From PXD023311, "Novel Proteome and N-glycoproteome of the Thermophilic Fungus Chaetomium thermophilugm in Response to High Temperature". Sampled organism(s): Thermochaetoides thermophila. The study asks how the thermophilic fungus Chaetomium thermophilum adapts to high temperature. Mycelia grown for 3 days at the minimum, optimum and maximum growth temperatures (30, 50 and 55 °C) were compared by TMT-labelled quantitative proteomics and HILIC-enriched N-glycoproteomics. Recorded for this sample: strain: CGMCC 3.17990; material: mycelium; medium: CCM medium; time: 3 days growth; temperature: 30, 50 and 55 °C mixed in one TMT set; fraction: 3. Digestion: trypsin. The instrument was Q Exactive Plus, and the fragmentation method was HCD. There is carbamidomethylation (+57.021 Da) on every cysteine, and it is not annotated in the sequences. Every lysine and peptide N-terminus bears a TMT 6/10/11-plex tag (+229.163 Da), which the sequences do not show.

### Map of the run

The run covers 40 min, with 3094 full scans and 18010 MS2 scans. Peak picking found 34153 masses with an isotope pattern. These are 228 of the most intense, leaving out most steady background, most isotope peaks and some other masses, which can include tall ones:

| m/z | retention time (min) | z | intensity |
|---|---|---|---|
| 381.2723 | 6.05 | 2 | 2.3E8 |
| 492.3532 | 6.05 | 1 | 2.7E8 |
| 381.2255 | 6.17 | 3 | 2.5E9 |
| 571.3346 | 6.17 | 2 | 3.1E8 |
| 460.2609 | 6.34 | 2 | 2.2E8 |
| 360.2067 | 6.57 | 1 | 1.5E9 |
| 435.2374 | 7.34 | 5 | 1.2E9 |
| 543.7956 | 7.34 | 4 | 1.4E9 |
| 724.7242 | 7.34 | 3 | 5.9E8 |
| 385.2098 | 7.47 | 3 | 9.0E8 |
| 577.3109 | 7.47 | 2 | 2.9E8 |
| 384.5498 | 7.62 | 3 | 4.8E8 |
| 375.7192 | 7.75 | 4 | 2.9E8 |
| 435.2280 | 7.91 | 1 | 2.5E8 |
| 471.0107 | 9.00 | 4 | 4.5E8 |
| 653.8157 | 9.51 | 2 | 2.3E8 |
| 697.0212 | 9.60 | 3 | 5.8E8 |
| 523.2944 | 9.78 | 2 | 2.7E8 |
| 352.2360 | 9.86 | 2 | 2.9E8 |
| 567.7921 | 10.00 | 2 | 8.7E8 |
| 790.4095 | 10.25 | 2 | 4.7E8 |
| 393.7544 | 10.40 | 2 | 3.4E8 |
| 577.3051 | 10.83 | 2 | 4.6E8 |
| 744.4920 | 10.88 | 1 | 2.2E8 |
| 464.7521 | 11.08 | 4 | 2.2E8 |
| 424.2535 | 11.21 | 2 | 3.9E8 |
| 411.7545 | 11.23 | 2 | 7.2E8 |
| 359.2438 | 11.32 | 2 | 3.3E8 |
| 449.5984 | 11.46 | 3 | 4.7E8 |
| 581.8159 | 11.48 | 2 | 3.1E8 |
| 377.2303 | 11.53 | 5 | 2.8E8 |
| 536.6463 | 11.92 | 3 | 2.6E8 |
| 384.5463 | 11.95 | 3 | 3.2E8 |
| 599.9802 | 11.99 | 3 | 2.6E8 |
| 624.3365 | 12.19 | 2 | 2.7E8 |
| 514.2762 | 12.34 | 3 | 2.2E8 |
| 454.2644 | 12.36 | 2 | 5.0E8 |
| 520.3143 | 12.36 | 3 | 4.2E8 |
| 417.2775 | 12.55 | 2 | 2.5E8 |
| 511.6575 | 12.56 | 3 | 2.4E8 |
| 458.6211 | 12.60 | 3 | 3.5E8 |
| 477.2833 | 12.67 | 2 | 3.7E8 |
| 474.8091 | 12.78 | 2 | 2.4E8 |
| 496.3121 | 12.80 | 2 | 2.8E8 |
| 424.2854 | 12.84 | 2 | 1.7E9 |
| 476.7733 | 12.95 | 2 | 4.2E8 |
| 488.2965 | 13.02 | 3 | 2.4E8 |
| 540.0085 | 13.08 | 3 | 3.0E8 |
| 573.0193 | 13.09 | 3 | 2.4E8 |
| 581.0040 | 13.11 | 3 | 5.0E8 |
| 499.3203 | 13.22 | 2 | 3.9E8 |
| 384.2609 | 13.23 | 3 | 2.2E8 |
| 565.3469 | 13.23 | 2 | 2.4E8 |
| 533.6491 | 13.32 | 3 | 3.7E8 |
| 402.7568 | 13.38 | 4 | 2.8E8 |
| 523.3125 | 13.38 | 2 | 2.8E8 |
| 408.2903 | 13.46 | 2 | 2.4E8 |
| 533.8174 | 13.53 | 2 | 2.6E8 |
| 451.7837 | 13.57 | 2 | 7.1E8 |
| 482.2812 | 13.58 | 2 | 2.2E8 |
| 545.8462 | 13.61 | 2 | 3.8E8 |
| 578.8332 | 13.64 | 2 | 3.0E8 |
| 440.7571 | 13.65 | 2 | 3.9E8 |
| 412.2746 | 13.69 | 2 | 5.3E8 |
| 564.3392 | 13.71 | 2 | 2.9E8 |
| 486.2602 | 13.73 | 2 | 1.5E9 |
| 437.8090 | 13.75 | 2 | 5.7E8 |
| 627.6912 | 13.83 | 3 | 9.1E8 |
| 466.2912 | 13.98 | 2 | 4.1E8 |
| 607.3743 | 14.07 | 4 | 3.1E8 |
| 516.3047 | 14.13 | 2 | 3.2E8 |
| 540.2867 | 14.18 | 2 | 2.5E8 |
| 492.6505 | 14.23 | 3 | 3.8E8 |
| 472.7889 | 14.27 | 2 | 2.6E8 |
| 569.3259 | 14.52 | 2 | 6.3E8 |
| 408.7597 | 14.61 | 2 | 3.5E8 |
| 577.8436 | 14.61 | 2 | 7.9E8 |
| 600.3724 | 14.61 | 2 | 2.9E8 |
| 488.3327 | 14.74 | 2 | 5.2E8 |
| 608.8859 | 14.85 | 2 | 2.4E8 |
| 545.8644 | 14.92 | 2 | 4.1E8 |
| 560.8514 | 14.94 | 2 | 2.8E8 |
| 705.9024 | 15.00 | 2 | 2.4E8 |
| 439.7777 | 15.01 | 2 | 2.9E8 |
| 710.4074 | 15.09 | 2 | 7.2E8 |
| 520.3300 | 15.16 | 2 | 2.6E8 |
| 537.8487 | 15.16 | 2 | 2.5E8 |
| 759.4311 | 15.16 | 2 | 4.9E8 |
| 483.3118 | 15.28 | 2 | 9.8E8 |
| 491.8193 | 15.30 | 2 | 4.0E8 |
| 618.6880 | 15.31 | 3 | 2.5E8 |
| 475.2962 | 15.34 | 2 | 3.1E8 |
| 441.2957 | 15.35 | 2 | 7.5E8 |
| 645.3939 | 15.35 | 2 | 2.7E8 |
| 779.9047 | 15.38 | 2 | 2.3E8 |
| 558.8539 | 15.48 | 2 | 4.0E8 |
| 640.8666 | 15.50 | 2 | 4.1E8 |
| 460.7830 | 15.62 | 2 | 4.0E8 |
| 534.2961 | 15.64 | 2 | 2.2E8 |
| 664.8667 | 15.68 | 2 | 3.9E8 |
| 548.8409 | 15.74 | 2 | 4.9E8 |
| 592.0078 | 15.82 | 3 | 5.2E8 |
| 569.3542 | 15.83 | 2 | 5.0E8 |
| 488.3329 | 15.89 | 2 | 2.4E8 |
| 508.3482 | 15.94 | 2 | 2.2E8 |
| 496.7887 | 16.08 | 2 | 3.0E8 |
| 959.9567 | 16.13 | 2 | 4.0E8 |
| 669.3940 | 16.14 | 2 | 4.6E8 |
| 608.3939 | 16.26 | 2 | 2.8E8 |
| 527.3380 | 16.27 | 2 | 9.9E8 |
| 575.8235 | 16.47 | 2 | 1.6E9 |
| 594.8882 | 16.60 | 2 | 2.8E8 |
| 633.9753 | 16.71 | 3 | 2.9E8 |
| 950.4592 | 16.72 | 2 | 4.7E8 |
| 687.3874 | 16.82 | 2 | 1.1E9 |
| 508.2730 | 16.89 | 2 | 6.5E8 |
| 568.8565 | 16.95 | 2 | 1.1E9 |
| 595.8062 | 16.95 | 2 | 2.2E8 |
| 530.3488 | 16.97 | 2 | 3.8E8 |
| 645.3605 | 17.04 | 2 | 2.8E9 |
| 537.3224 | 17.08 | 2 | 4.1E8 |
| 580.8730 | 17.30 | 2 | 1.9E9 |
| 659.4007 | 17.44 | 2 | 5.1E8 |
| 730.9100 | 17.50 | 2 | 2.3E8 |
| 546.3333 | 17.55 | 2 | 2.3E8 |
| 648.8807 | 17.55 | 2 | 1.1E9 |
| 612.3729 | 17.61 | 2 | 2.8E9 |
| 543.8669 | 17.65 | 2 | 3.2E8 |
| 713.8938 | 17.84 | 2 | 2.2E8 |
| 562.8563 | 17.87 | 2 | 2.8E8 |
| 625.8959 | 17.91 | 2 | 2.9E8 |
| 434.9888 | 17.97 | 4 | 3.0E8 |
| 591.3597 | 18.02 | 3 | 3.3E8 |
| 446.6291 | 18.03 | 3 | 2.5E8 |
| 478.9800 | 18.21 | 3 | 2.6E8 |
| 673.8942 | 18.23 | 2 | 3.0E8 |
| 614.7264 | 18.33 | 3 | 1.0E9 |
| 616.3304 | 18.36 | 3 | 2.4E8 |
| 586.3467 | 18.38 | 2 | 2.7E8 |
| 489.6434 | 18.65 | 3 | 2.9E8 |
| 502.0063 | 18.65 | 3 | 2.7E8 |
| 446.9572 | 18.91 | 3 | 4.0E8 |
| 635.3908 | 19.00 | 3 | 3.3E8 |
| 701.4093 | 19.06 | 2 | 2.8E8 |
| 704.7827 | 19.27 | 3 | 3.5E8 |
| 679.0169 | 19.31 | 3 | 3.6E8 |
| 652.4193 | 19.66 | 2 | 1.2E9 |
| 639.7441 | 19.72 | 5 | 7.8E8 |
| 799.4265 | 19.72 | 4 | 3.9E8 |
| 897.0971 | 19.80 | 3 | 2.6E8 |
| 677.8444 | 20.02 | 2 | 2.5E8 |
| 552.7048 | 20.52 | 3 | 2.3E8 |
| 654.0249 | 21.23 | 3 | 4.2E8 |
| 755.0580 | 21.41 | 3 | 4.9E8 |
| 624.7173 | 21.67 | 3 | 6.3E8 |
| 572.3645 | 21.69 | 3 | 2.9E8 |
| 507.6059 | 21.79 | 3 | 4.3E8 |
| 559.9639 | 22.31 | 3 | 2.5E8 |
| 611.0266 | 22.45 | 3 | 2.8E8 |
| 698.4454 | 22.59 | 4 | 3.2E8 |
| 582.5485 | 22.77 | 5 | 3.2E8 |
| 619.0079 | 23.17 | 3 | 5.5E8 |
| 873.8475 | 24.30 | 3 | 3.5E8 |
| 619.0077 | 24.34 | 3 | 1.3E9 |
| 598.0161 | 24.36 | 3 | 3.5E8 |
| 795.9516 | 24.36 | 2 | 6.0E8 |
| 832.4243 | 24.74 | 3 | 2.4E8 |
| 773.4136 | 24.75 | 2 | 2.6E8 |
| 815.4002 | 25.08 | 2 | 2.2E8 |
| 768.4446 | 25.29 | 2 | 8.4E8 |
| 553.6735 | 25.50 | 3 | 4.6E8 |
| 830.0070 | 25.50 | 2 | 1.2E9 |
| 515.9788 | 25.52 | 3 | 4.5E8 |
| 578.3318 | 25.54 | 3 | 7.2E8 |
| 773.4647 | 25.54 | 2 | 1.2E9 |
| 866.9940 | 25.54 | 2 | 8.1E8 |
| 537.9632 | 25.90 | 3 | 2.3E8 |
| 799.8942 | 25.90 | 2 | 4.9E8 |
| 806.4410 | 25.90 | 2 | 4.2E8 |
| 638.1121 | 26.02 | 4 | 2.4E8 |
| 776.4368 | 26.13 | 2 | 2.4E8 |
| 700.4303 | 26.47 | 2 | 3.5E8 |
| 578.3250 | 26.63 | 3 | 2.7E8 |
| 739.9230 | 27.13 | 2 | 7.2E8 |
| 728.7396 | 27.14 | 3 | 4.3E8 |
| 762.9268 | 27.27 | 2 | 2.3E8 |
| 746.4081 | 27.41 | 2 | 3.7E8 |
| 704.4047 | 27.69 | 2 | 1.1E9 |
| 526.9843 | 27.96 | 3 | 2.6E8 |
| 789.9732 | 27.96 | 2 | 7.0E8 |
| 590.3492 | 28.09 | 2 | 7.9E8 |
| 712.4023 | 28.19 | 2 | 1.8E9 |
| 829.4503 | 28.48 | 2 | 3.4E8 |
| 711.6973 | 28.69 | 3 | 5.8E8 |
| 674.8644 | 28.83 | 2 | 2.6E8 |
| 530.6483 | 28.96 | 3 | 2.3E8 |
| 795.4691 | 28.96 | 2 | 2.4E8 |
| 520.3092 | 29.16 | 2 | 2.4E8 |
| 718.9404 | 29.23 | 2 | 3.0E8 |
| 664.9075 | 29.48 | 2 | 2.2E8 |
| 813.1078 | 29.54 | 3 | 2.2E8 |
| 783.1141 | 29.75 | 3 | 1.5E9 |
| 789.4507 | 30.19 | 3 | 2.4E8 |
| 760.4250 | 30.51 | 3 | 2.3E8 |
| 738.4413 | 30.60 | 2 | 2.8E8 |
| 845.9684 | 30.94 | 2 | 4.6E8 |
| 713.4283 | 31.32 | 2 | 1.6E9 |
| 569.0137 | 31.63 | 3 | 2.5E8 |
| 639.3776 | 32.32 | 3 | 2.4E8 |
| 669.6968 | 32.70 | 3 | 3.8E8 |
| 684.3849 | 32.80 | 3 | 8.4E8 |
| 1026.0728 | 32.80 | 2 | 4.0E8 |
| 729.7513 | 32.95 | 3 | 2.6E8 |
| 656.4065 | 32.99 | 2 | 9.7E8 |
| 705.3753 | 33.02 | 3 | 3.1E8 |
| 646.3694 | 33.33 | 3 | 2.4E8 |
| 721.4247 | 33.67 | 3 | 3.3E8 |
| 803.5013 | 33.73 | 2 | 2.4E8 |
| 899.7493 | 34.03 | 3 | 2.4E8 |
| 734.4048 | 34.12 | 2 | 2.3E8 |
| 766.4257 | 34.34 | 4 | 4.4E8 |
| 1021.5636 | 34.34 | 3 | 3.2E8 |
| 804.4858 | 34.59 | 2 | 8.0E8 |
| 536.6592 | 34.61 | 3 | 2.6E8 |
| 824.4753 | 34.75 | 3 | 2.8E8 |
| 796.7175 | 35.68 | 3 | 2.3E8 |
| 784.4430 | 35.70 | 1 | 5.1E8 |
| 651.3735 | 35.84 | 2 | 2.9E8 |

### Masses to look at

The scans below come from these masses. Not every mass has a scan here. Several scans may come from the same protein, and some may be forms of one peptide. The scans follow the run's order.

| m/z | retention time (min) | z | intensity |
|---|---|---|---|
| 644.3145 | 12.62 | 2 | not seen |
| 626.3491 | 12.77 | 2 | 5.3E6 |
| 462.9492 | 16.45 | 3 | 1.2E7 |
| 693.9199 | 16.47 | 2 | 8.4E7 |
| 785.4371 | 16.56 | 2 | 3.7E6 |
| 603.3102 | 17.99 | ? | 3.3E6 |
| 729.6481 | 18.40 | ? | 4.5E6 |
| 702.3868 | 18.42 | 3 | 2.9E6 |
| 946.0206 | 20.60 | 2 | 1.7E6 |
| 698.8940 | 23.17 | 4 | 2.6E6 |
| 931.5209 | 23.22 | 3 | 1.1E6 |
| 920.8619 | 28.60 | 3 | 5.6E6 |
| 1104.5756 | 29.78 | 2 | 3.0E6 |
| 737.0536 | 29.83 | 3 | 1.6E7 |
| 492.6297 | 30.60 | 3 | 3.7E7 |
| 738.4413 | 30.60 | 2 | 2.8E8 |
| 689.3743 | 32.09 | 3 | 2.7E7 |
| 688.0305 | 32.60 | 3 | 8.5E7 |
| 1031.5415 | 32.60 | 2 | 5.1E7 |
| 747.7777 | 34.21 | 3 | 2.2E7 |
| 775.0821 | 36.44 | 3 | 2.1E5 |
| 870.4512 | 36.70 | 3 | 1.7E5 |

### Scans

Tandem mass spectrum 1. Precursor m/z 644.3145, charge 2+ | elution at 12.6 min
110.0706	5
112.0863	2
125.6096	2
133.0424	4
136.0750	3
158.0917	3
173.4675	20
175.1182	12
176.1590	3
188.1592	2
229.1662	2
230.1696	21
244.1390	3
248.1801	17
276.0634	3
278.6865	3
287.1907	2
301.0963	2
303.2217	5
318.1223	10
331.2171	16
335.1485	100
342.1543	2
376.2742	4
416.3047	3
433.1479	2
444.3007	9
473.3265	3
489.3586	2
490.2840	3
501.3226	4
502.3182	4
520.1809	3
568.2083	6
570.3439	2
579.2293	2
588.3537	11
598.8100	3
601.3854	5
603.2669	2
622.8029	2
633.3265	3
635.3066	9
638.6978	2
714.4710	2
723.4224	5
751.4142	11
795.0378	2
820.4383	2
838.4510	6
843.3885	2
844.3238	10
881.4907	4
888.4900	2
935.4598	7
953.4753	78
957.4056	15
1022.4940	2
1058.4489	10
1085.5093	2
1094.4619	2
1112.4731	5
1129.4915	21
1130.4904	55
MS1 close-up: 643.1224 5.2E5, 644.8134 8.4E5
Ranked matches: {"TIGSYSDCR": "firm"}
Protein: cyclin-dependent kinase (CTHT_0036610, G0S7K2, Chaetomium thermophilum)
Marked peaks:
* 175.1182 = y1
* 335.1485 = y2
* 844.3238 = y7
* 957.4056 = y8
* 331.2171 = b1
* 444.3007 = b2
* 501.3226 = b3
* 588.3537 = b4
* 751.4142 = b5
* 838.4510 = b6
* 953.4753 = b7
* 158.0917 = y1-NH3
* 318.1223 = y2-NH3
* 433.1479 = y3-NH3
* 520.1809 = y4-NH3
* 570.3439 = b4-H2O
* 820.4383 = b6-H2O
* 935.4598 = b7-H2O
* 303.2217 = a1
* 416.3047 = a2
* 473.3265 = a3
* 723.4224 = a5
* 635.3066 = precursor-H2O^2
* 276.0634 = int. DC
* 112.0863 = immonium R-NH3
* 133.0424 = immonium C(cam)
* 136.0750 = immonium Y
* 230.1696 = tag ion

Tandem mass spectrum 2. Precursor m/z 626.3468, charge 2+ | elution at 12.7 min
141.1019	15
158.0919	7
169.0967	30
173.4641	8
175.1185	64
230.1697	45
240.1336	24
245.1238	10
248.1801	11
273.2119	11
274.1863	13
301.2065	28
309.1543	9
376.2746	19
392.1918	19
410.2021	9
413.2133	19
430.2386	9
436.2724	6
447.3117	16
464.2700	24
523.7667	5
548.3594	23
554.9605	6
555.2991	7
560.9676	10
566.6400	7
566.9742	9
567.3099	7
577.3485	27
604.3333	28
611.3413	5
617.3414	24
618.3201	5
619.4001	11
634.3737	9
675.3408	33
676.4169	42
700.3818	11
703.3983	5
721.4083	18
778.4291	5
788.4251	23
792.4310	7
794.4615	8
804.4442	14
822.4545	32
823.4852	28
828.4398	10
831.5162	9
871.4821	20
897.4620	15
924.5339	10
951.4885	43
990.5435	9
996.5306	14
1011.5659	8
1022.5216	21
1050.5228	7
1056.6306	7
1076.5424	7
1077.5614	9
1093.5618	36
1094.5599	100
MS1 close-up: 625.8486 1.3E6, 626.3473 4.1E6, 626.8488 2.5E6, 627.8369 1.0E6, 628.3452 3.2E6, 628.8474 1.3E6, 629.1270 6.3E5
Ranked matches: {"AYIGSTPASR": "firm"}
Protein: Uncharacterized protein (CTHT_0040020, G0S8R0, Chaetomium thermophilum)
Marked peaks:
* 175.1185 = y1
* 430.2386 = y4
* 618.3201 = y6
* 675.3408 = y7
* 788.4251 = y8
* 951.4885 = y9
* 301.2065 = b1
* 464.2700 = b2
* 577.3485 = b3
* 634.3737 = b4
* 721.4083 = b5
* 822.4545 = b6
* 990.5435 = b8
* 158.0919 = y1-NH3
* 245.1238 = y2-NH3
* 413.2133 = y4-NH3
* 703.3983 = b5-H2O
* 804.4442 = b6-H2O
* 273.2119 = a1
* 436.2724 = a2
* 794.4615 = a6
* 617.3414 = precursor-H2O^2
* 230.1697 = tag ion

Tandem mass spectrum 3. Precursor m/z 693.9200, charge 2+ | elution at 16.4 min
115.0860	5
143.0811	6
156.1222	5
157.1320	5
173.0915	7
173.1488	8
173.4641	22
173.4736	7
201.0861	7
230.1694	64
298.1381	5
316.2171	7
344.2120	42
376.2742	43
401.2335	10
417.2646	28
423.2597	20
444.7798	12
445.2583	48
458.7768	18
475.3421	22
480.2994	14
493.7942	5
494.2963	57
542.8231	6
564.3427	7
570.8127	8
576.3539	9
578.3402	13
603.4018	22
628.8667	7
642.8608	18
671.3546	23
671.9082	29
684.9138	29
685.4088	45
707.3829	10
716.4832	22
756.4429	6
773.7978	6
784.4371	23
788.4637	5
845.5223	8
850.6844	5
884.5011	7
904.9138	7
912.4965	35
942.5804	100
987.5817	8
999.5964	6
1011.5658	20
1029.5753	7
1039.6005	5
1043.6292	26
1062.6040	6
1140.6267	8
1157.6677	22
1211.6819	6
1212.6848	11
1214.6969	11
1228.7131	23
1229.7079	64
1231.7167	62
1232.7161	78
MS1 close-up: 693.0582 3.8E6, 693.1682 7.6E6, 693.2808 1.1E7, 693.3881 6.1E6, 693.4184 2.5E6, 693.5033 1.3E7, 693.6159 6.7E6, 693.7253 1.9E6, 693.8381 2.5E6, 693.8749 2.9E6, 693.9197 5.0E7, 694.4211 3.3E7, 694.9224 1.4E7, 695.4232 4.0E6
Ranked matches: {"NTPELQVK": "firm"}
Protein: Eukaryotic translation initiation factor 2 subunit alpha (CTHT_0032740, G0S597, Chaetomium thermophilum)
Marked peaks:
* 376.2742 = y1
* 475.3421 = y2
* 603.4018 = y3
* 716.4832 = y4
* 845.5223 = y5
* 942.5804 = y6
* 1043.6292 = y7
* 344.2120 = b1
* 445.2583 = b2
* 671.3546 = b4
* 784.4371 = b5
* 912.4965 = b6
* 1011.5658 = b7
* 316.2171 = a1
* 417.2646 = a2
* 756.4429 = a5
* 884.5011 = a6
* 684.9138 = precursor-H2O^2
* 685.4088 = precursor-NH3^2
* 230.1694 = tag ion

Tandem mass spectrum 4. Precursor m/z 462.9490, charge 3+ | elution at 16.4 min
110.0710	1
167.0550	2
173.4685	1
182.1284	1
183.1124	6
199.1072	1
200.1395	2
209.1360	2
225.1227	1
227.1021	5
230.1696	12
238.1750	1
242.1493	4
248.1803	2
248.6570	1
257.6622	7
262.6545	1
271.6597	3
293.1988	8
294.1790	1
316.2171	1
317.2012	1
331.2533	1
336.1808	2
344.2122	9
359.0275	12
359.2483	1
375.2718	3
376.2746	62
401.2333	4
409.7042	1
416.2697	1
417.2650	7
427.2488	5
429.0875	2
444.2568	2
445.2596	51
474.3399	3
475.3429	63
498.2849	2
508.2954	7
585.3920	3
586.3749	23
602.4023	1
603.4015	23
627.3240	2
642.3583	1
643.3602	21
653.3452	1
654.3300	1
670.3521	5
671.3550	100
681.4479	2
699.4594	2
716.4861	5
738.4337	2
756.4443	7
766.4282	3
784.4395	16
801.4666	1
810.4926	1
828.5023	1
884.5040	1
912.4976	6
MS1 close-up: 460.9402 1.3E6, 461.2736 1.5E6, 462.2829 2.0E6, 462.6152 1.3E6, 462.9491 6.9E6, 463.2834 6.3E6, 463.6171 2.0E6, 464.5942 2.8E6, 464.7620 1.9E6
The same neutral mass as scan 3, at another charge and at about the same time. The peaks in common include that scan's b2, b4, b5, b6, y1, y2, y3 and y4.
Ranked matches: {"NTPELQVK": "firm"}
Protein: Eukaryotic translation initiation factor 2 subunit alpha (CTHT_0032740, G0S597, Chaetomium thermophilum)
Marked peaks:
* 376.2746 = y1
* 475.3429 = y2
* 238.1750 = y2^2
* 603.4015 = y3
* 716.4861 = y4
* 344.2122 = b1
* 445.2596 = b2
* 671.3550 = b4
* 784.4395 = b5
* 912.4976 = b6
* 359.2483 = y1-NH3
* 585.3920 = y3-H2O
* 586.3749 = y3-NH3
* 699.4594 = y4-NH3
* 828.5023 = y5-NH3
* 427.2488 = b2-H2O
* 653.3452 = b4-H2O
* 654.3300 = b4-NH3
* 766.4282 = b5-H2O
* 316.2171 = a1
* 417.2650 = a2
* 643.3602 = a4
* 756.4443 = a5
* 884.5040 = a6
* 199.1072 = int. TP
* 227.1021 = int. PE
* 242.1493 = int. LQ
* 230.1696 = tag ion

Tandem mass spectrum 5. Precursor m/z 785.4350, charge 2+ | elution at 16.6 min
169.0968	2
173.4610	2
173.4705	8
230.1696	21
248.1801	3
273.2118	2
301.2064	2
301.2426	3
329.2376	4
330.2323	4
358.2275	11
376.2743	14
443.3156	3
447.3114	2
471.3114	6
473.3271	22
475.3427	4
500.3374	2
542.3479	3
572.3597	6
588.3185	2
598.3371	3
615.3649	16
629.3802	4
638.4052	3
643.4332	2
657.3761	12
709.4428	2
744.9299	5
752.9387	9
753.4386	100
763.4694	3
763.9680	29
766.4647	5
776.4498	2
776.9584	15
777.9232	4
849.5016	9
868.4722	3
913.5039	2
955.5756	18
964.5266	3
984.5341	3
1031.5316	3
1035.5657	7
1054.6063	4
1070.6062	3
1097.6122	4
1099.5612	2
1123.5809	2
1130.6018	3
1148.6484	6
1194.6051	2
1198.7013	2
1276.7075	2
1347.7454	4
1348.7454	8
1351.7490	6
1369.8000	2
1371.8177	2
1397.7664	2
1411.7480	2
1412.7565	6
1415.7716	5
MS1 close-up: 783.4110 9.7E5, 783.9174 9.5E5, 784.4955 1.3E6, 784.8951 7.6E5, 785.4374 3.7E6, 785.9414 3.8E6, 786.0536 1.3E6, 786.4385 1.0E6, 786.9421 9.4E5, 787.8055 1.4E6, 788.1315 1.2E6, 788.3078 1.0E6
Ranked matches: {"QIADM(+15.99)GAYVK": "firm"}
Protein: Eukaryotic translation initiation factor 2 subunit alpha (CTHT_0032740, G0S597, Chaetomium thermophilum)
Marked peaks:
* 376.2743 = y1
* 475.3427 = y2
* 638.4052 = y3
* 709.4428 = y4
* 766.4647 = y5
* 913.5039 = y6
* 1099.5612 = y8
* 358.2275 = b1
* 471.3114 = b2
* 542.3479 = b3
* 657.3761 = b4
* 1194.6051 = b9
* 849.5016 = y6-CH4SO
* 964.5266 = y7-CH4SO
* 1035.5657 = y8-CH4SO
* 1148.6484 = y9-CH4SO
* 868.4722 = b7-CH4SO
* 1031.5316 = b8-CH4SO
* 1130.6018 = b9-CH4SO
* 330.2323 = a1
* 443.3156 = a2
* 629.3802 = a4
* 753.4386 = precursor-CH4SO^2
* 230.1696 = tag ion

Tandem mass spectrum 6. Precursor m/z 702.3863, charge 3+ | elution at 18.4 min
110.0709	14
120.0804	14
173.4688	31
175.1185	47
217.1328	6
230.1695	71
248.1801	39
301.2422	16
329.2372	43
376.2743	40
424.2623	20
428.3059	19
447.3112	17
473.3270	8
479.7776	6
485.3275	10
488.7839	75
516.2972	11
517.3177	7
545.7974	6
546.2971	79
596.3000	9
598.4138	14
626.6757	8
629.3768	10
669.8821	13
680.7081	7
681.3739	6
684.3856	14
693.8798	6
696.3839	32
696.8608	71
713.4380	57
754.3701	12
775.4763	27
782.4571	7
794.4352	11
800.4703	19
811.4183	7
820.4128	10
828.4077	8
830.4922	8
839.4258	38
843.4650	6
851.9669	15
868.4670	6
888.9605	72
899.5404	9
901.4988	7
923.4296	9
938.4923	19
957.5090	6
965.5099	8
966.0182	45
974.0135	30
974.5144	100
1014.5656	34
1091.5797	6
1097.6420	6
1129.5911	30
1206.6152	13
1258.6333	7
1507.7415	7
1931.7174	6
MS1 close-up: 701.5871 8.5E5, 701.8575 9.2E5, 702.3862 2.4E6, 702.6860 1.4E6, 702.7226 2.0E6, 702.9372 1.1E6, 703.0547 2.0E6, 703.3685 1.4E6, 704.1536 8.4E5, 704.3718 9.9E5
Ranked matches: {"VVGIDSVDDESKVER": "firm"}
Protein: AMP deaminase (CTHT_0003200, G0RZJ7, Chaetomium thermophilum)
Marked peaks:
* 175.1185 = y1
* 424.2623 = y5^2
* 488.7839 = y6^2
* 1091.5797 = y7
* 546.2971 = y7^2
* 1206.6152 = y8
* 696.8608 = y10^2
* 1507.7415 = y11
* 754.3701 = y11^2
* 839.4258 = y13^2
* 888.9605 = y14^2
* 329.2372 = b1
* 428.3059 = b2
* 485.3275 = b3
* 598.4138 = b4
* 713.4380 = b5
* 800.4703 = b6
* 899.5404 = b7
* 1014.5656 = b8
* 1129.5911 = b9
* 1258.6333 = b10
* 851.9669 = b12^2
* 901.4988 = b13^2
* 966.0182 = b14^2
* 830.4922 = y5-NH3
* 479.7776 = y6-H2O^2
* 782.4571 = b6-H2O
* 957.5090 = b14-NH3^2
* 301.2422 = a1
* 696.3839 = precursor-H2O^3
* 230.1695 = tag ion

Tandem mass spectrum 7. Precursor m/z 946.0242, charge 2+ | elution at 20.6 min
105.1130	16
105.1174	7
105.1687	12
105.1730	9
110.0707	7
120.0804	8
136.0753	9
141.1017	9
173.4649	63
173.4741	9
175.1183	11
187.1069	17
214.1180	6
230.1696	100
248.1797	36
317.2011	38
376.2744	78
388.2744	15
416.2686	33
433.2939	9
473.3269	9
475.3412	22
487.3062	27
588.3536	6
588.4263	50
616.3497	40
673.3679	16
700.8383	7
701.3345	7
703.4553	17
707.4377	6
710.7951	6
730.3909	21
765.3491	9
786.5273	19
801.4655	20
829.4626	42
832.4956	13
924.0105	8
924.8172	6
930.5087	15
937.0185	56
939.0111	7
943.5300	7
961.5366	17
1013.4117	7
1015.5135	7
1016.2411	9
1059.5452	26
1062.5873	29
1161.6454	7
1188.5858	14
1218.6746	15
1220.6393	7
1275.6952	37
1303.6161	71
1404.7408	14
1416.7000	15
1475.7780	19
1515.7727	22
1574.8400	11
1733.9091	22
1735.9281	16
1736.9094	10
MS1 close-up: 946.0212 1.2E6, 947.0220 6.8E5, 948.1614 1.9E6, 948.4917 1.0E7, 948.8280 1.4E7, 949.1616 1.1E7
Ranked matches: {"SVAEGGVTQ(+0.98)EDLVK": "firm"}
Protein: Cytochrome b-c1 complex subunit 2, mitochondrial (CTHT_0007240, G0RYM7, Chaetomium thermophilum)
Marked peaks:
* 376.2744 = y1
* 475.3412 = y2
* 588.4263 = y3
* 703.4553 = y4
* 832.4956 = y5
* 961.5366 = y6
* 1062.5873 = y7
* 1161.6454 = y8
* 1218.6746 = y9
* 1275.6952 = y10
* 1404.7408 = y11
* 1475.7780 = y12
* 1574.8400 = y13
* 317.2011 = b1
* 416.2686 = b2
* 487.3062 = b3
* 616.3497 = b4
* 673.3679 = b5
* 730.3909 = b6
* 829.4626 = b7
* 930.5087 = b8
* 1059.5452 = b9
* 1188.5858 = b10
* 1303.6161 = b11
* 1416.7000 = b12
* 1515.7727 = b13
* 943.5300 = y6-H2O
* 388.2744 = a2
* 588.3536 = a4
* 801.4655 = a7
* 937.0185 = precursor-H2O^2
* 214.1180 = int. GGV
* 230.1696 = tag ion

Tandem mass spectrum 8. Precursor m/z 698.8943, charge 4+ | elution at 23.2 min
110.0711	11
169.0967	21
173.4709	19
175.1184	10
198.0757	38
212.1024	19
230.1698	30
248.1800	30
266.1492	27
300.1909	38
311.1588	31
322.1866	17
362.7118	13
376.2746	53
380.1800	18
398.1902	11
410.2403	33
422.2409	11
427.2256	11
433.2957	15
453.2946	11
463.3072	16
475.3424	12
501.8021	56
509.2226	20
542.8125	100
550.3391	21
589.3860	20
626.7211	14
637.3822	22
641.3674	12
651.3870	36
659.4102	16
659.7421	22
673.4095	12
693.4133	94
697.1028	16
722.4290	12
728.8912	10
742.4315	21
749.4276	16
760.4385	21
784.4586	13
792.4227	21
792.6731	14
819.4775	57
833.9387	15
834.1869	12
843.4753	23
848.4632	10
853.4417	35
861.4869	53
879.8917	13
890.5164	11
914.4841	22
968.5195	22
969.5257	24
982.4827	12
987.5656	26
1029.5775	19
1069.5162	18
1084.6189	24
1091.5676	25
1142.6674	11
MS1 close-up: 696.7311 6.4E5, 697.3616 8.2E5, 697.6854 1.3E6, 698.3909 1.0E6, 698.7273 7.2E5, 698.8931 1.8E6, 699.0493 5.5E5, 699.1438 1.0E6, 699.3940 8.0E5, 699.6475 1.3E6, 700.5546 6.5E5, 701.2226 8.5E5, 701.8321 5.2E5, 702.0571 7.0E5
Ranked matches: {"LAASTSTPALQNLPNPPAPATSSK": "firm"}
Protein: Nucleoporin NUP152 (NUP152, G0SDP9, Chaetomium thermophilum)
Marked peaks:
* 376.2746 = y1
* 463.3072 = y2
* 550.3391 = y3
* 651.3870 = y4
* 722.4290 = y5
* 819.4775 = y6
* 410.2403 = y6^2
* 890.5164 = y7
* 987.5656 = y8
* 1084.6189 = y9
* 542.8125 = y9^2
* 673.4095 = b5
* 760.4385 = b6
* 861.4869 = b7
* 1029.5775 = b9
* 1142.6674 = b10
* 742.4315 = b6-H2O
* 843.4753 = b7-H2O
* 266.1492 = int. PPA
* 422.2409 = int. LPNP
* 230.1698 = tag ion

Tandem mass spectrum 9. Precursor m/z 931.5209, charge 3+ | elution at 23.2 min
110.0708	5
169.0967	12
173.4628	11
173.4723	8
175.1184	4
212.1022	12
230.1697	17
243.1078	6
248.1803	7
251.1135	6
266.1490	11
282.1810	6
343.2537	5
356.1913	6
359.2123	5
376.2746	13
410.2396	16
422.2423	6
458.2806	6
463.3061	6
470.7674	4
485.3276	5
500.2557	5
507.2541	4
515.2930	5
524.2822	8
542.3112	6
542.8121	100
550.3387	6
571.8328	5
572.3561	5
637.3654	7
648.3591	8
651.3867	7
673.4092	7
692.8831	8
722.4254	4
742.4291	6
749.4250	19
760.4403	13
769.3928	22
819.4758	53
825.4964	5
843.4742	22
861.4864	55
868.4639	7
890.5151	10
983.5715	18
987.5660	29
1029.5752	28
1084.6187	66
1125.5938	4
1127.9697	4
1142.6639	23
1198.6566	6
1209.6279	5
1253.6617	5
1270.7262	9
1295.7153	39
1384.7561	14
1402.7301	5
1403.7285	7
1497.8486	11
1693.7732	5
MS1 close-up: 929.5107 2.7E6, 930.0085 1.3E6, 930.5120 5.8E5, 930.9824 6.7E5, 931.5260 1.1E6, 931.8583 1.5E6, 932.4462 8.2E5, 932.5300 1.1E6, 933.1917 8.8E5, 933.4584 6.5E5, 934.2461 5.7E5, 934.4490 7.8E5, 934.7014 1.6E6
The same neutral mass as scan 8, in a different charge state and at about the same time. Recurring here: scan 8's y4, y5, y6, y6^2, y7, y8, y9 and y9^2.
Ranked matches: {"LAASTSTPALQNLPNPPAPATSSK": "firm"}
Protein: Nucleoporin NUP152 (NUP152, G0SDP9, Chaetomium thermophilum)
Marked peaks:
* 376.2746 = y1
* 463.3061 = y2
* 550.3387 = y3
* 651.3867 = y4
* 722.4254 = y5
* 819.4758 = y6
* 410.2396 = y6^2
* 890.5151 = y7
* 987.5660 = y8
* 1084.6187 = y9
* 542.8121 = y9^2
* 1198.6566 = y10
* 1295.7153 = y11
* 648.3591 = y11^2
* 343.2537 = b1
* 485.3276 = b3
* 572.3561 = b4
* 673.4092 = b5
* 760.4403 = b6
* 861.4864 = b7
* 1029.5752 = b9
* 1142.6639 = b10
* 1270.7262 = b11
* 1384.7561 = b12
* 1497.8486 = b13
* 742.4291 = b6-H2O
* 843.4742 = b7-H2O
* 169.0967 = int. PA
* 212.1022 = int. PN
* 243.1078 = int. QN
* 266.1490 = int. PPA
* 282.1810 = int. PAL
* 356.1913 = int. LQN
* 422.2423 = int. LPNP
* 524.2822 = int. PALQN
* 637.3654 = int. PALQNL
* 230.1697 = tag ion

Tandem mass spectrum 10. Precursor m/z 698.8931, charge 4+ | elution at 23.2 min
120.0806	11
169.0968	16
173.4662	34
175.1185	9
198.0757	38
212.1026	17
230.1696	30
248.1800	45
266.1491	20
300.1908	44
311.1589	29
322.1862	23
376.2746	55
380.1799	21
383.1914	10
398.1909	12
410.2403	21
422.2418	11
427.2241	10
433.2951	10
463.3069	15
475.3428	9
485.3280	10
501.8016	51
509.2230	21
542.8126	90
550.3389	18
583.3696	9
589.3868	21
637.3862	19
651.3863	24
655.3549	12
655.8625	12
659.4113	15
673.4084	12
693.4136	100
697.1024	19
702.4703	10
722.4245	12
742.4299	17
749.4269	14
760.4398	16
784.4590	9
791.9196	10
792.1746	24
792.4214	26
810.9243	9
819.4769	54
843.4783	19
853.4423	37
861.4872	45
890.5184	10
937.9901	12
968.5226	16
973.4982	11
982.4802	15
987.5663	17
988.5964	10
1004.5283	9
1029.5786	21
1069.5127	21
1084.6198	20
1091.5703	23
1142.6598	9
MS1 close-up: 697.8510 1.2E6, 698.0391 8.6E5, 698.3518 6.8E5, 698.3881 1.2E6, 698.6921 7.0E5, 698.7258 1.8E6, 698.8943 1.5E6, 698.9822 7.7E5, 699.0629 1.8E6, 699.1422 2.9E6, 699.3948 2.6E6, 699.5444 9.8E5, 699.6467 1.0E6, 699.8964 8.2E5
Same neutral mass as scan 9, in a different charge state and at about the same time. Shared peaks include scan 9's y4, y5, y6, y6^2, y7, y8, y9 and y9^2.
Ranked matches: {"LAASTSTPALQNLPNPPAPATSSK": "firm"}
Protein: Nucleoporin NUP152 (NUP152, G0SDP9, Chaetomium thermophilum)
Marked peaks:
* 376.2746 = y1
* 463.3069 = y2
* 550.3389 = y3
* 651.3863 = y4
* 722.4245 = y5
* 819.4769 = y6
* 410.2403 = y6^2
* 890.5184 = y7
* 987.5663 = y8
* 1084.6198 = y9
* 542.8126 = y9^2
* 485.3280 = b3
* 673.4084 = b5
* 760.4398 = b6
* 861.4872 = b7
* 1029.5786 = b9
* 1142.6598 = b10
* 742.4299 = b6-H2O
* 843.4783 = b7-H2O
* 266.1491 = int. PPA
* 422.2418 = int. LPNP
* 230.1696 = tag ion

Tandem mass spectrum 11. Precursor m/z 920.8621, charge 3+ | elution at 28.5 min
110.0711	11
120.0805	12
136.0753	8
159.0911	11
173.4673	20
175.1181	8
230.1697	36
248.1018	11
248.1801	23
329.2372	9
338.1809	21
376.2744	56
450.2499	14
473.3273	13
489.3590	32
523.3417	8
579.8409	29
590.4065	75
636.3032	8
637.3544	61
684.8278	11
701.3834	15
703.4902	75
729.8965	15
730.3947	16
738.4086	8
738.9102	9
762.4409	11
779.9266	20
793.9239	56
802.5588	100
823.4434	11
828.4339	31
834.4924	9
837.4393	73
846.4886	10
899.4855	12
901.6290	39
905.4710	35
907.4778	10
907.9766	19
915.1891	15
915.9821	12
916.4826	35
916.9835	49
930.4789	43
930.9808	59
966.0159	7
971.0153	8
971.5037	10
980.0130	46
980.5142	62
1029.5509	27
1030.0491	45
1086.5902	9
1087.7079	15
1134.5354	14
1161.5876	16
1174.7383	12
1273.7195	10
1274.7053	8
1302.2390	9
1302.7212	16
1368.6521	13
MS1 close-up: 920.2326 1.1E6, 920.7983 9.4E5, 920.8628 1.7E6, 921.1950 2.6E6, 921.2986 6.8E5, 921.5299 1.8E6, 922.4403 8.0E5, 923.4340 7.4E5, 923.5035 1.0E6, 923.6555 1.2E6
Ranked matches: {"VEKEVDDQGQSWVVITLK": "firm"}
Protein: Cyanate hydratase (cyn1, G0SGF2, Chaetomium thermophilum)
Marked peaks:
* 376.2744 = y1
* 489.3590 = y2
* 590.4065 = y3
* 703.4902 = y4
* 802.5588 = y5
* 901.6290 = y6
* 1087.7079 = y7
* 1174.7383 = y8
* 329.2372 = b1
* 579.8409 = b6^2
* 637.3544 = b7^2
* 701.3834 = b8^2
* 729.8965 = b9^2
* 793.9239 = b10^2
* 837.4393 = b11^2
* 930.4789 = b12^2
* 980.0130 = b13^2
* 1029.5509 = b14^2
* 828.4339 = b11-H2O^2
* 971.0153 = b13-H2O^2
* 971.5037 = b13-NH3^2
* 915.1891 = precursor-NH3^3
* 159.0911 = immonium W
* 230.1697 = tag ion
* 730.3947 = b9^2+i
* 930.9808 = b12^2+i
* 980.5142 = b13^2+i
* 1030.0491 = b14^2+i

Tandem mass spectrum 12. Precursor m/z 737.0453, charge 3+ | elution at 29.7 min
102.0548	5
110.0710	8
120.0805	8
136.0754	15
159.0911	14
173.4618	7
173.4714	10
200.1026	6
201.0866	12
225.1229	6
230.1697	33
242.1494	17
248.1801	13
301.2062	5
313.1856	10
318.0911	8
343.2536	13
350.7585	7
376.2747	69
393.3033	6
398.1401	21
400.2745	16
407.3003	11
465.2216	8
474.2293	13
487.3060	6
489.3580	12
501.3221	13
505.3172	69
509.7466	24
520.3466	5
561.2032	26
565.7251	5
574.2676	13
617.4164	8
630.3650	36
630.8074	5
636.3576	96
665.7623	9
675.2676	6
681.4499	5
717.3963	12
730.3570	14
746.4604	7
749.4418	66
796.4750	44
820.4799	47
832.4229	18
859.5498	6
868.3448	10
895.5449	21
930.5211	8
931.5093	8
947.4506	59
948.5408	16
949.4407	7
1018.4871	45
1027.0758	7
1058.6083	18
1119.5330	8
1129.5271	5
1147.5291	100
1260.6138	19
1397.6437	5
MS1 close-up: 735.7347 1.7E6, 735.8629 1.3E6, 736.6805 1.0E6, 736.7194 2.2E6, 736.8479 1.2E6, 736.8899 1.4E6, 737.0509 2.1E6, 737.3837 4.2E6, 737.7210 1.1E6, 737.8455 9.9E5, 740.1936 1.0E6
Ranked matches: {"AVTESDDAELQALMEK as its M+1 isotope": "good"}
Protein: Eukaryotic translation initiation factor 2 subunit alpha (CTHT_0032740, G0S597, Chaetomium thermophilum)
Marked peaks:
* 376.2747 = y1
* 505.3172 = y2
* 636.3576 = y3
* 749.4418 = y4
* 820.4799 = y5
* 948.5408 = y6
* 301.2062 = b1
* 400.2745 = b2
* 501.3221 = b3
* 630.3650 = b4
* 717.3963 = b5
* 832.4229 = b6
* 947.4506 = b7
* 1018.4871 = b8
* 1147.5291 = b9
* 1260.6138 = b10
* 487.3060 = y2-H2O
* 930.5211 = y6-H2O
* 931.5093 = y6-NH3
* 1129.5271 = b9-H2O
* 1119.5330 = a9
* 200.1026 = int. QA
* 201.0866 = int. AE
* 242.1494 = int. LQ
* 313.1856 = int. LQA
* 318.0911 = int. SDD
* 102.0548 = immonium E
* 230.1697 = tag ion

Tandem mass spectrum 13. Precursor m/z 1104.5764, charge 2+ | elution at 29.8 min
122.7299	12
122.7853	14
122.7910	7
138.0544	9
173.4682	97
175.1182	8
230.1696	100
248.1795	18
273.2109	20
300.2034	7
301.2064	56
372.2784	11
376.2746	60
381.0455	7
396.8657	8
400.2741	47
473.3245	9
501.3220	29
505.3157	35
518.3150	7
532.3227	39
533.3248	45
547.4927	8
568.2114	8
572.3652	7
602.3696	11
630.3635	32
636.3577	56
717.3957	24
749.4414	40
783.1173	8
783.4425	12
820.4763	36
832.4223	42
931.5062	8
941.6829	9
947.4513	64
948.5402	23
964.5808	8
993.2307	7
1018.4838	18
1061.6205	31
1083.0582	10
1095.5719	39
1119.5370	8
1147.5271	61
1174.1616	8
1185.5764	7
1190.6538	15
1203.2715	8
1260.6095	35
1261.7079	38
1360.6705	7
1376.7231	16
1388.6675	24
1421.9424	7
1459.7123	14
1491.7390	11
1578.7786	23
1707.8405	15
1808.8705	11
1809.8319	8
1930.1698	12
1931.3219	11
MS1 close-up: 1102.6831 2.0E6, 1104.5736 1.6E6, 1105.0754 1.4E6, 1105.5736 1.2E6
Ranked matches: {"AVTESDDAELQALMEK": "firm"}
Protein: Eukaryotic translation initiation factor 2 subunit alpha (CTHT_0032740, G0S597, Chaetomium thermophilum)
Marked peaks:
* 376.2746 = y1
* 505.3157 = y2
* 636.3577 = y3
* 749.4414 = y4
* 820.4763 = y5
* 948.5402 = y6
* 1061.6205 = y7
* 1190.6538 = y8
* 1261.7079 = y9
* 1376.7231 = y10
* 1491.7390 = y11
* 1578.7786 = y12
* 1707.8405 = y13
* 1808.8705 = y14
* 301.2064 = b1
* 400.2741 = b2
* 501.3220 = b3
* 630.3635 = b4
* 717.3957 = b5
* 832.4223 = b6
* 947.4513 = b7
* 1018.4838 = b8
* 1147.5271 = b9
* 1260.6095 = b10
* 1388.6675 = b11
* 1459.7123 = b12
* 931.5062 = y6-NH3
* 273.2109 = a1
* 372.2784 = a2
* 473.3245 = a3
* 602.3696 = a4
* 1119.5370 = a9
* 1360.6705 = a11
* 1095.5719 = precursor-H2O^2
* 230.1696 = tag ion

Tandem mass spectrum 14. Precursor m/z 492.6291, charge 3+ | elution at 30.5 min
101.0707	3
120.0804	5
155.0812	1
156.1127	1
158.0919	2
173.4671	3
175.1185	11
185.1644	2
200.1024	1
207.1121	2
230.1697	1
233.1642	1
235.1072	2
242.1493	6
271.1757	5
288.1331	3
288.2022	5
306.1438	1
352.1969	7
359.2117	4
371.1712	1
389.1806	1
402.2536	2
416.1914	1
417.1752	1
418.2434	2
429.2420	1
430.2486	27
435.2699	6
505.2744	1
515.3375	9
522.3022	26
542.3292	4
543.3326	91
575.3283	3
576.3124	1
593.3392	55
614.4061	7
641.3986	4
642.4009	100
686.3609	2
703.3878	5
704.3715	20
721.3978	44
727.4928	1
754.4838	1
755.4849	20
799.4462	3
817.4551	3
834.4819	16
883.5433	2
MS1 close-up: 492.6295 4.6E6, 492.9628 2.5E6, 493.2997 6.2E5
Ranked matches: {"EALVLQASFLR": "firm"}
Protein: Cytochrome b-c1 complex subunit 2, mitochondrial (CTHT_0007240, G0RYM7, Chaetomium thermophilum)
Marked peaks:
* 175.1185 = y1
* 288.2022 = y2
* 435.2699 = y3
* 522.3022 = y4
* 593.3392 = y5
* 721.3978 = y6
* 834.4819 = y7
* 359.2117 = b1
* 430.2486 = b2
* 543.3326 = b3
* 642.4009 = b4
* 755.4849 = b5
* 883.5433 = b6
* 158.0919 = y1-NH3
* 271.1757 = y2-NH3
* 418.2434 = y3-NH3
* 505.2744 = y4-NH3
* 575.3283 = y5-H2O
* 576.3124 = y5-NH3
* 703.3878 = y6-H2O
* 704.3715 = y6-NH3
* 352.1969 = y6-H2O^2
* 817.4551 = y7-NH3
* 402.2536 = a2
* 515.3375 = a3
* 614.4061 = a4
* 727.4928 = a5
* 200.1024 = int. QA
* 207.1121 = int. SF-CO
* 235.1072 = int. SF
* 242.1493 = int. LQ
* 288.1331 = int. ASF-H2O
* 306.1438 = int. ASF
* 101.0707 = immonium Q
* 120.0804 = immonium F
* 230.1697 = tag ion

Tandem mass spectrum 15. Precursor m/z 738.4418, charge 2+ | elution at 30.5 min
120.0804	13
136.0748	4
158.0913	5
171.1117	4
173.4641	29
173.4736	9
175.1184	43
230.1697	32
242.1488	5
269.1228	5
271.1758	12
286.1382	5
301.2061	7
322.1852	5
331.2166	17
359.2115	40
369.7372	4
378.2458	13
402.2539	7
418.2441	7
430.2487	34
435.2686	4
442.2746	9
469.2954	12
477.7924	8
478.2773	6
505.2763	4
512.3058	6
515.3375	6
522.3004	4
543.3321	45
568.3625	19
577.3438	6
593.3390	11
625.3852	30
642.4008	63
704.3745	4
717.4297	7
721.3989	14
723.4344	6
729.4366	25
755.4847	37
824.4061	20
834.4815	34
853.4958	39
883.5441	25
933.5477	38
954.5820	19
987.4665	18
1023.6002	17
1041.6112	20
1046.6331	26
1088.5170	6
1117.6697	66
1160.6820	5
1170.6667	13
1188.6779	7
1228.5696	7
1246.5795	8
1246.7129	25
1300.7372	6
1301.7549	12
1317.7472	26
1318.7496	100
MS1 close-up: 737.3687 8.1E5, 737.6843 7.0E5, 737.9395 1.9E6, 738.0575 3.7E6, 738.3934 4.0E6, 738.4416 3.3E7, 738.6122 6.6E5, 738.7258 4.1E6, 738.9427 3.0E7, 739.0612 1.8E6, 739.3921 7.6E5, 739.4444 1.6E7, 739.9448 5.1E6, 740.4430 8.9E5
Same neutral mass as scan 14, in a different charge state and at about the same time. The peaks in common include that scan's b5, b6, y1, y3, y4, y5, y6 and y7.
Ranked matches: {"EALVLQASFLR": "firm"}
Protein: Cytochrome b-c1 complex subunit 2, mitochondrial (CTHT_0007240, G0RYM7, Chaetomium thermophilum)
Marked peaks:
* 175.1184 = y1
* 435.2686 = y3
* 522.3004 = y4
* 593.3390 = y5
* 721.3989 = y6
* 834.4815 = y7
* 933.5477 = y8
* 1046.6331 = y9
* 1117.6697 = y10
* 359.2115 = b1
* 430.2487 = b2
* 543.3321 = b3
* 642.4008 = b4
* 755.4847 = b5
* 883.5441 = b6
* 954.5820 = b7
* 1041.6112 = b8
* 1188.6779 = b9
* 1301.7549 = b10
* 158.0913 = y1-NH3
* 271.1758 = y2-NH3
* 418.2441 = y3-NH3
* 505.2763 = y4-NH3
* 704.3745 = y6-NH3
* 1023.6002 = b8-H2O
* 1170.6667 = b9-H2O
* 331.2166 = a1
* 402.2539 = a2
* 515.3375 = a3
* 1160.6820 = a9
* 729.4366 = precursor-H2O^2
* 242.1488 = int. LQ
* 120.0804 = immonium F
* 230.1697 = tag ion
Likely interfering peptide: APAVGIDLGTTYSCVGVFR/3 at m/z 738.06, with y2 322.1852, b3 469.2954, y4 478.2773, b4 568.3625, y5 577.3438, b5 625.3852, y7 824.4061, b7 853.4958, y8 987.4665, y9 1088.5170, y11 1246.5795

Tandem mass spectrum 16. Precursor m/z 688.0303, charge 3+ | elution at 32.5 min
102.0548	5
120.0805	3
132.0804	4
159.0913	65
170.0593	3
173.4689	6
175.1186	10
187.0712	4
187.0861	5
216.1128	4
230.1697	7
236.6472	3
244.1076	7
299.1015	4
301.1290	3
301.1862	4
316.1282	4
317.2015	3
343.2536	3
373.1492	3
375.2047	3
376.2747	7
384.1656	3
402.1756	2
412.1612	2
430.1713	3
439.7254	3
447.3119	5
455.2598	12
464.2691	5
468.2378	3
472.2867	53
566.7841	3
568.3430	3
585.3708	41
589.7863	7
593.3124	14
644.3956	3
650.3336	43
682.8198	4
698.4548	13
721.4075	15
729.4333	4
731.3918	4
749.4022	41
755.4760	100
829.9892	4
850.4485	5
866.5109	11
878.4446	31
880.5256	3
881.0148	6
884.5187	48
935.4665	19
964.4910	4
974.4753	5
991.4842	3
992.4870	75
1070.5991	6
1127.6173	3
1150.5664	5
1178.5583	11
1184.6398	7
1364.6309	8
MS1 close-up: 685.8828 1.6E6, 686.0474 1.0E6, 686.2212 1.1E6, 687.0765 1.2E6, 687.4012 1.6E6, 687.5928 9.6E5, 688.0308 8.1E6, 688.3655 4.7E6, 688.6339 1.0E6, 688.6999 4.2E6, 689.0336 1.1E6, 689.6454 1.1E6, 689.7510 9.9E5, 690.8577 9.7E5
Ranked matches: {"SFEGVEGGWEGILPTVR": "firm"}
Protein: cyclin-dependent kinase (CTHT_0036610, G0S7K2, Chaetomium thermophilum)
Marked peaks:
* 175.1186 = y1
* 472.2867 = y4
* 236.6472 = y4^2
* 585.3708 = y5
* 698.4548 = y6
* 755.4760 = y7
* 884.5187 = y8
* 1070.5991 = y9
* 1127.6173 = y10
* 1184.6398 = y11
* 317.2015 = b1
* 464.2691 = b2
* 593.3124 = b3
* 650.3336 = b4
* 749.4022 = b5
* 878.4446 = b6
* 935.4665 = b7
* 992.4870 = b8
* 1178.5583 = b9
* 1364.6309 = b11
* 455.2598 = y4-NH3
* 568.3430 = y5-NH3
* 866.5109 = y8-H2O
* 731.3918 = b5-H2O
* 974.4753 = b8-H2O
* 721.4075 = a5
* 850.4485 = a6
* 964.4910 = a8
* 1150.5664 = a9
* 187.0712 = int. EG
* 216.1128 = int. GW-CO
* 244.1076 = int. GW
* 301.1290 = int. GGW
* 316.1282 = int. WE
* 373.1492 = int. GWE
* 430.1713 = int. EGGW
* 102.0548 = immonium E
* 120.0805 = immonium F
* 159.0913 = immonium W
* 230.1697 = tag ion

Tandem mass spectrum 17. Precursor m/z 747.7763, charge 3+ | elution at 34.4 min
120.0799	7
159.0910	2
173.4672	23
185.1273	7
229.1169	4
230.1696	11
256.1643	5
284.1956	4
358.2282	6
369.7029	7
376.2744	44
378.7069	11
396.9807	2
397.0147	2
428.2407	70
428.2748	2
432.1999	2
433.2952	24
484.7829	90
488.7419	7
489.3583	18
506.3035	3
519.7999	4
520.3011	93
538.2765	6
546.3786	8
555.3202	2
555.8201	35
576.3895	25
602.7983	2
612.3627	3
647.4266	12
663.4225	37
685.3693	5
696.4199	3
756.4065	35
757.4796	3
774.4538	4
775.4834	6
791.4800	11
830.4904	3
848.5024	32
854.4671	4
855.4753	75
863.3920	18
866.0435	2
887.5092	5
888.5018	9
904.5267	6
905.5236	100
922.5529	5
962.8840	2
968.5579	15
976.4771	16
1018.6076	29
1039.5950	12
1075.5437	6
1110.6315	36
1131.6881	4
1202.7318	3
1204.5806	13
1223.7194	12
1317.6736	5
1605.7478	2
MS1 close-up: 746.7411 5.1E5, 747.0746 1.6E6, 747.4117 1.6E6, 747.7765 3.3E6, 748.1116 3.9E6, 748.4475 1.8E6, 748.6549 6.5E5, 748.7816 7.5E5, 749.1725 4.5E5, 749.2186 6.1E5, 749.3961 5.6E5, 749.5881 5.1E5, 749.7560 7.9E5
Ranked matches: {"QPETAVLAALLGGQSSIK": "firm"}
Protein: Cytochrome b-c1 complex subunit 2, mitochondrial (CTHT_0007240, G0RYM7, Chaetomium thermophilum)
Marked peaks:
* 376.2744 = y1
* 489.3583 = y2
* 576.3895 = y3
* 663.4225 = y4
* 791.4800 = y5
* 848.5024 = y6
* 905.5236 = y7
* 1018.6076 = y8
* 1131.6881 = y9
* 1202.7318 = y10
* 358.2282 = b1
* 685.3693 = b4
* 756.4065 = b5
* 855.4753 = b6
* 968.5579 = b7
* 1039.5950 = b8
* 1110.6315 = b9
* 1223.7194 = b10
* 774.4538 = y5-NH3
* 830.4904 = y6-H2O
* 887.5092 = y7-H2O
* 888.5018 = y7-NH3
* 185.1273 = int. LA
* 256.1643 = int. LAA
* 284.1956 = int. AVL
* 230.1696 = tag ion

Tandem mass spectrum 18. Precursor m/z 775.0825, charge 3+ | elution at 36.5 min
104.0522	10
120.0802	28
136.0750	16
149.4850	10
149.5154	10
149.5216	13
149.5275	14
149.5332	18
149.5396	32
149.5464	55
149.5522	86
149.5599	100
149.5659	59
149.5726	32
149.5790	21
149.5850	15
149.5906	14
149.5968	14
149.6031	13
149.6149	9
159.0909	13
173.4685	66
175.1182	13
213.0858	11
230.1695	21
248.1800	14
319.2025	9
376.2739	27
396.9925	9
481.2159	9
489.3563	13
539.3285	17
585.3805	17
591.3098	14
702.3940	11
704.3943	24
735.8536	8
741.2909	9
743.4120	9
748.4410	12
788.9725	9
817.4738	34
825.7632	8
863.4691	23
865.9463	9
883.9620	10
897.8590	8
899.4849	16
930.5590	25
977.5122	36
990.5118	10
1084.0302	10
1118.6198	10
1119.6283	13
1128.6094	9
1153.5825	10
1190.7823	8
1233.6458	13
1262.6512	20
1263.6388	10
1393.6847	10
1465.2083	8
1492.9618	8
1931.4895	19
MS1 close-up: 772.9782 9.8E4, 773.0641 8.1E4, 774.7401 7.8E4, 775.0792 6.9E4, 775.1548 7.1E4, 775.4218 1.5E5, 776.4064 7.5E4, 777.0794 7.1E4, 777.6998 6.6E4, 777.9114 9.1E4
Ranked matches: {"LLEYDNIDGMILLSELSR": "firm"}
Protein: Eukaryotic translation initiation factor 2 subunit alpha (CTHT_0032740, G0S597, Chaetomium thermophilum)
Marked peaks:
* 175.1182 = y1
* 591.3098 = y5
* 704.3943 = y6
* 817.4738 = y7
* 930.5590 = y8
* 1118.6198 = y10
* 1233.6458 = y11
* 585.3805 = b3
* 748.4410 = b4
* 863.4691 = b5
* 977.5122 = b6
* 1262.6512 = b9
* 1393.6847 = b10
* 104.0522 = immonium M
* 136.0750 = immonium Y
* 230.1695 = tag ion
* 1119.6283 = y10+i

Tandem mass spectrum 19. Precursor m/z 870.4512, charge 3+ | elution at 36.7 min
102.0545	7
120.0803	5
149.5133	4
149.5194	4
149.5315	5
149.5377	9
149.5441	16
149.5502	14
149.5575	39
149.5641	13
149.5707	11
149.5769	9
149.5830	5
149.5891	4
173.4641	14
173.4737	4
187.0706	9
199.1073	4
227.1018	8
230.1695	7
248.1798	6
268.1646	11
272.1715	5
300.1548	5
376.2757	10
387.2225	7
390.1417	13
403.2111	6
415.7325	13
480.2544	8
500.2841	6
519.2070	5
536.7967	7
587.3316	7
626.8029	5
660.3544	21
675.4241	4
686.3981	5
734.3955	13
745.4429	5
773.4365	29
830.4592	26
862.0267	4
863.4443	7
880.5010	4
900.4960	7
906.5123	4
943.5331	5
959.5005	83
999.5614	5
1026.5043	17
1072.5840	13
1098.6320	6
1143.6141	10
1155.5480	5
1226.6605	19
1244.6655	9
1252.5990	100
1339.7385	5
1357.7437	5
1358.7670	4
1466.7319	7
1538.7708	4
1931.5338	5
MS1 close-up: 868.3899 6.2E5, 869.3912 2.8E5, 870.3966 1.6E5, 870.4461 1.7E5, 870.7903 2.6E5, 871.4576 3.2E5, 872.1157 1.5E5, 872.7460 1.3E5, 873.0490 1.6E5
Ranked matches: {"EGPFLGELATLPEYEFALMPR": "firm"}
Protein: Mtf2-like C-terminal domain-containing protein (CTHT_0049280, G0SB87, Chaetomium thermophilum)
Marked peaks:
* 272.1715 = y2
* 403.2111 = y3
* 587.3316 = y5
* 734.3955 = y6
* 863.4443 = y7
* 1026.5043 = y8
* 1155.5480 = y9
* 1252.5990 = y10
* 626.8029 = y10^2
* 1466.7319 = y12
* 660.3544 = b4
* 773.4365 = b5
* 830.4592 = b6
* 959.5005 = b7
* 1072.5840 = b8
* 1143.6141 = b9
* 1244.6655 = b10
* 1357.7437 = b11
* 1226.6605 = b10-H2O
* 1339.7385 = b11-H2O
* 745.4429 = a5
* 187.0706 = int. GE
* 199.1073 = int. PE-CO
* 227.1018 = int. PE
* 300.1548 = int. LGE
* 519.2070 = int. PEYE
* 102.0545 = immonium E
* 120.0803 = immonium F
* 230.1695 = tag ion

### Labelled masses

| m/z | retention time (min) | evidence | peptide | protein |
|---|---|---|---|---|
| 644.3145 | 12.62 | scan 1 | TIGSYSDCR | cyclin-dependent kinase (G0S7K2) |
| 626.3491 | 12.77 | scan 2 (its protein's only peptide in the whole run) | AYIGSTPASR | Uncharacterized protein (G0S8R0) (rests on one peptide) |
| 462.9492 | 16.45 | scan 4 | NTPELQVK | Eukaryotic translation initiation factor 2 subunit alpha (G0S597) |
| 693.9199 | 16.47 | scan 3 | NTPELQVK | Eukaryotic translation initiation factor 2 subunit alpha (G0S597) |
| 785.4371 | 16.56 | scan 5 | QIADM(+15.99)GAYVK | Eukaryotic translation initiation factor 2 subunit alpha (G0S597) |
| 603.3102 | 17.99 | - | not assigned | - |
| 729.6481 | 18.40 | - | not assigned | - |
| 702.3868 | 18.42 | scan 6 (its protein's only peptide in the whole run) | VVGIDSVDDESKVER | AMP deaminase (G0RZJ7) (rests on one peptide) |
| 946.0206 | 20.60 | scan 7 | SVAEGGVTQ(+0.98)EDLVK | Cytochrome b-c1 complex subunit 2, mitochondrial (G0RYM7) |
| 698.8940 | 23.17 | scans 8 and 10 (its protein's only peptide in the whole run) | LAASTSTPALQNLPNPPAPATSSK | NUP152 (rests on one peptide) |
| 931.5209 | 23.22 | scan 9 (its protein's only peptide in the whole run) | LAASTSTPALQNLPNPPAPATSSK | NUP152 (rests on one peptide) |
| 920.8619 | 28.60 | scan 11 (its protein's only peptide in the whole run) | VEKEVDDQGQSWVVITLK | cyn1 (rests on one peptide) |
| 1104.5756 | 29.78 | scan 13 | AVTESDDAELQALMEK | Eukaryotic translation initiation factor 2 subunit alpha (G0S597) |
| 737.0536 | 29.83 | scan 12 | AVTESDDAELQALMEK as its M+1 isotope | Eukaryotic translation initiation factor 2 subunit alpha (G0S597) |
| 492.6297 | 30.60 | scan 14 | EALVLQASFLR | Cytochrome b-c1 complex subunit 2, mitochondrial (G0RYM7) |
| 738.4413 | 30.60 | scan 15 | EALVLQASFLR | Cytochrome b-c1 complex subunit 2, mitochondrial (G0RYM7) |
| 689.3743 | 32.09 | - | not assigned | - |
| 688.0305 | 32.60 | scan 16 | SFEGVEGGWEGILPTVR | cyclin-dependent kinase (G0S7K2) |
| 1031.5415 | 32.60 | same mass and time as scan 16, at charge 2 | SFEGVEGGWEGILPTVR | cyclin-dependent kinase (G0S7K2) |
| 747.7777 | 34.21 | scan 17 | QPETAVLAALLGGQSSIK | Cytochrome b-c1 complex subunit 2, mitochondrial (G0RYM7) |
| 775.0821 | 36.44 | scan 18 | LLEYDNIDGMILLSELSR | Eukaryotic translation initiation factor 2 subunit alpha (G0S597) |
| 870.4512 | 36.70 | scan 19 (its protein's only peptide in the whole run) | EGPFLGELATLPEYEFALMPR | Mtf2-like C-terminal domain-containing protein (G0SB87) (rests on one peptide) |

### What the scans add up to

- Scans 1 and 16: 2 peptides of cyclin-dependent kinase (CTHT_0036610, G0S7K2, Chaetomium thermophilum). These scans cover residues 81-89 and 336-352 of its 390 residues.
- Scans 3, 4, 5, 12, 13 and 18: 4 peptides of Eukaryotic translation initiation factor 2 subunit alpha (CTHT_0032740, G0S597, Chaetomium thermophilum). These scans cover residues 26-53, 212-219 and 270-285 of its 310 residues.
- Scans 7, 14, 15 and 17: 3 peptides of Cytochrome b-c1 complex subunit 2, mitochondrial (CTHT_0007240, G0RYM7, Chaetomium thermophilum). These scans cover residues 116-126, 284-301 and 358-371 of its 553 residues.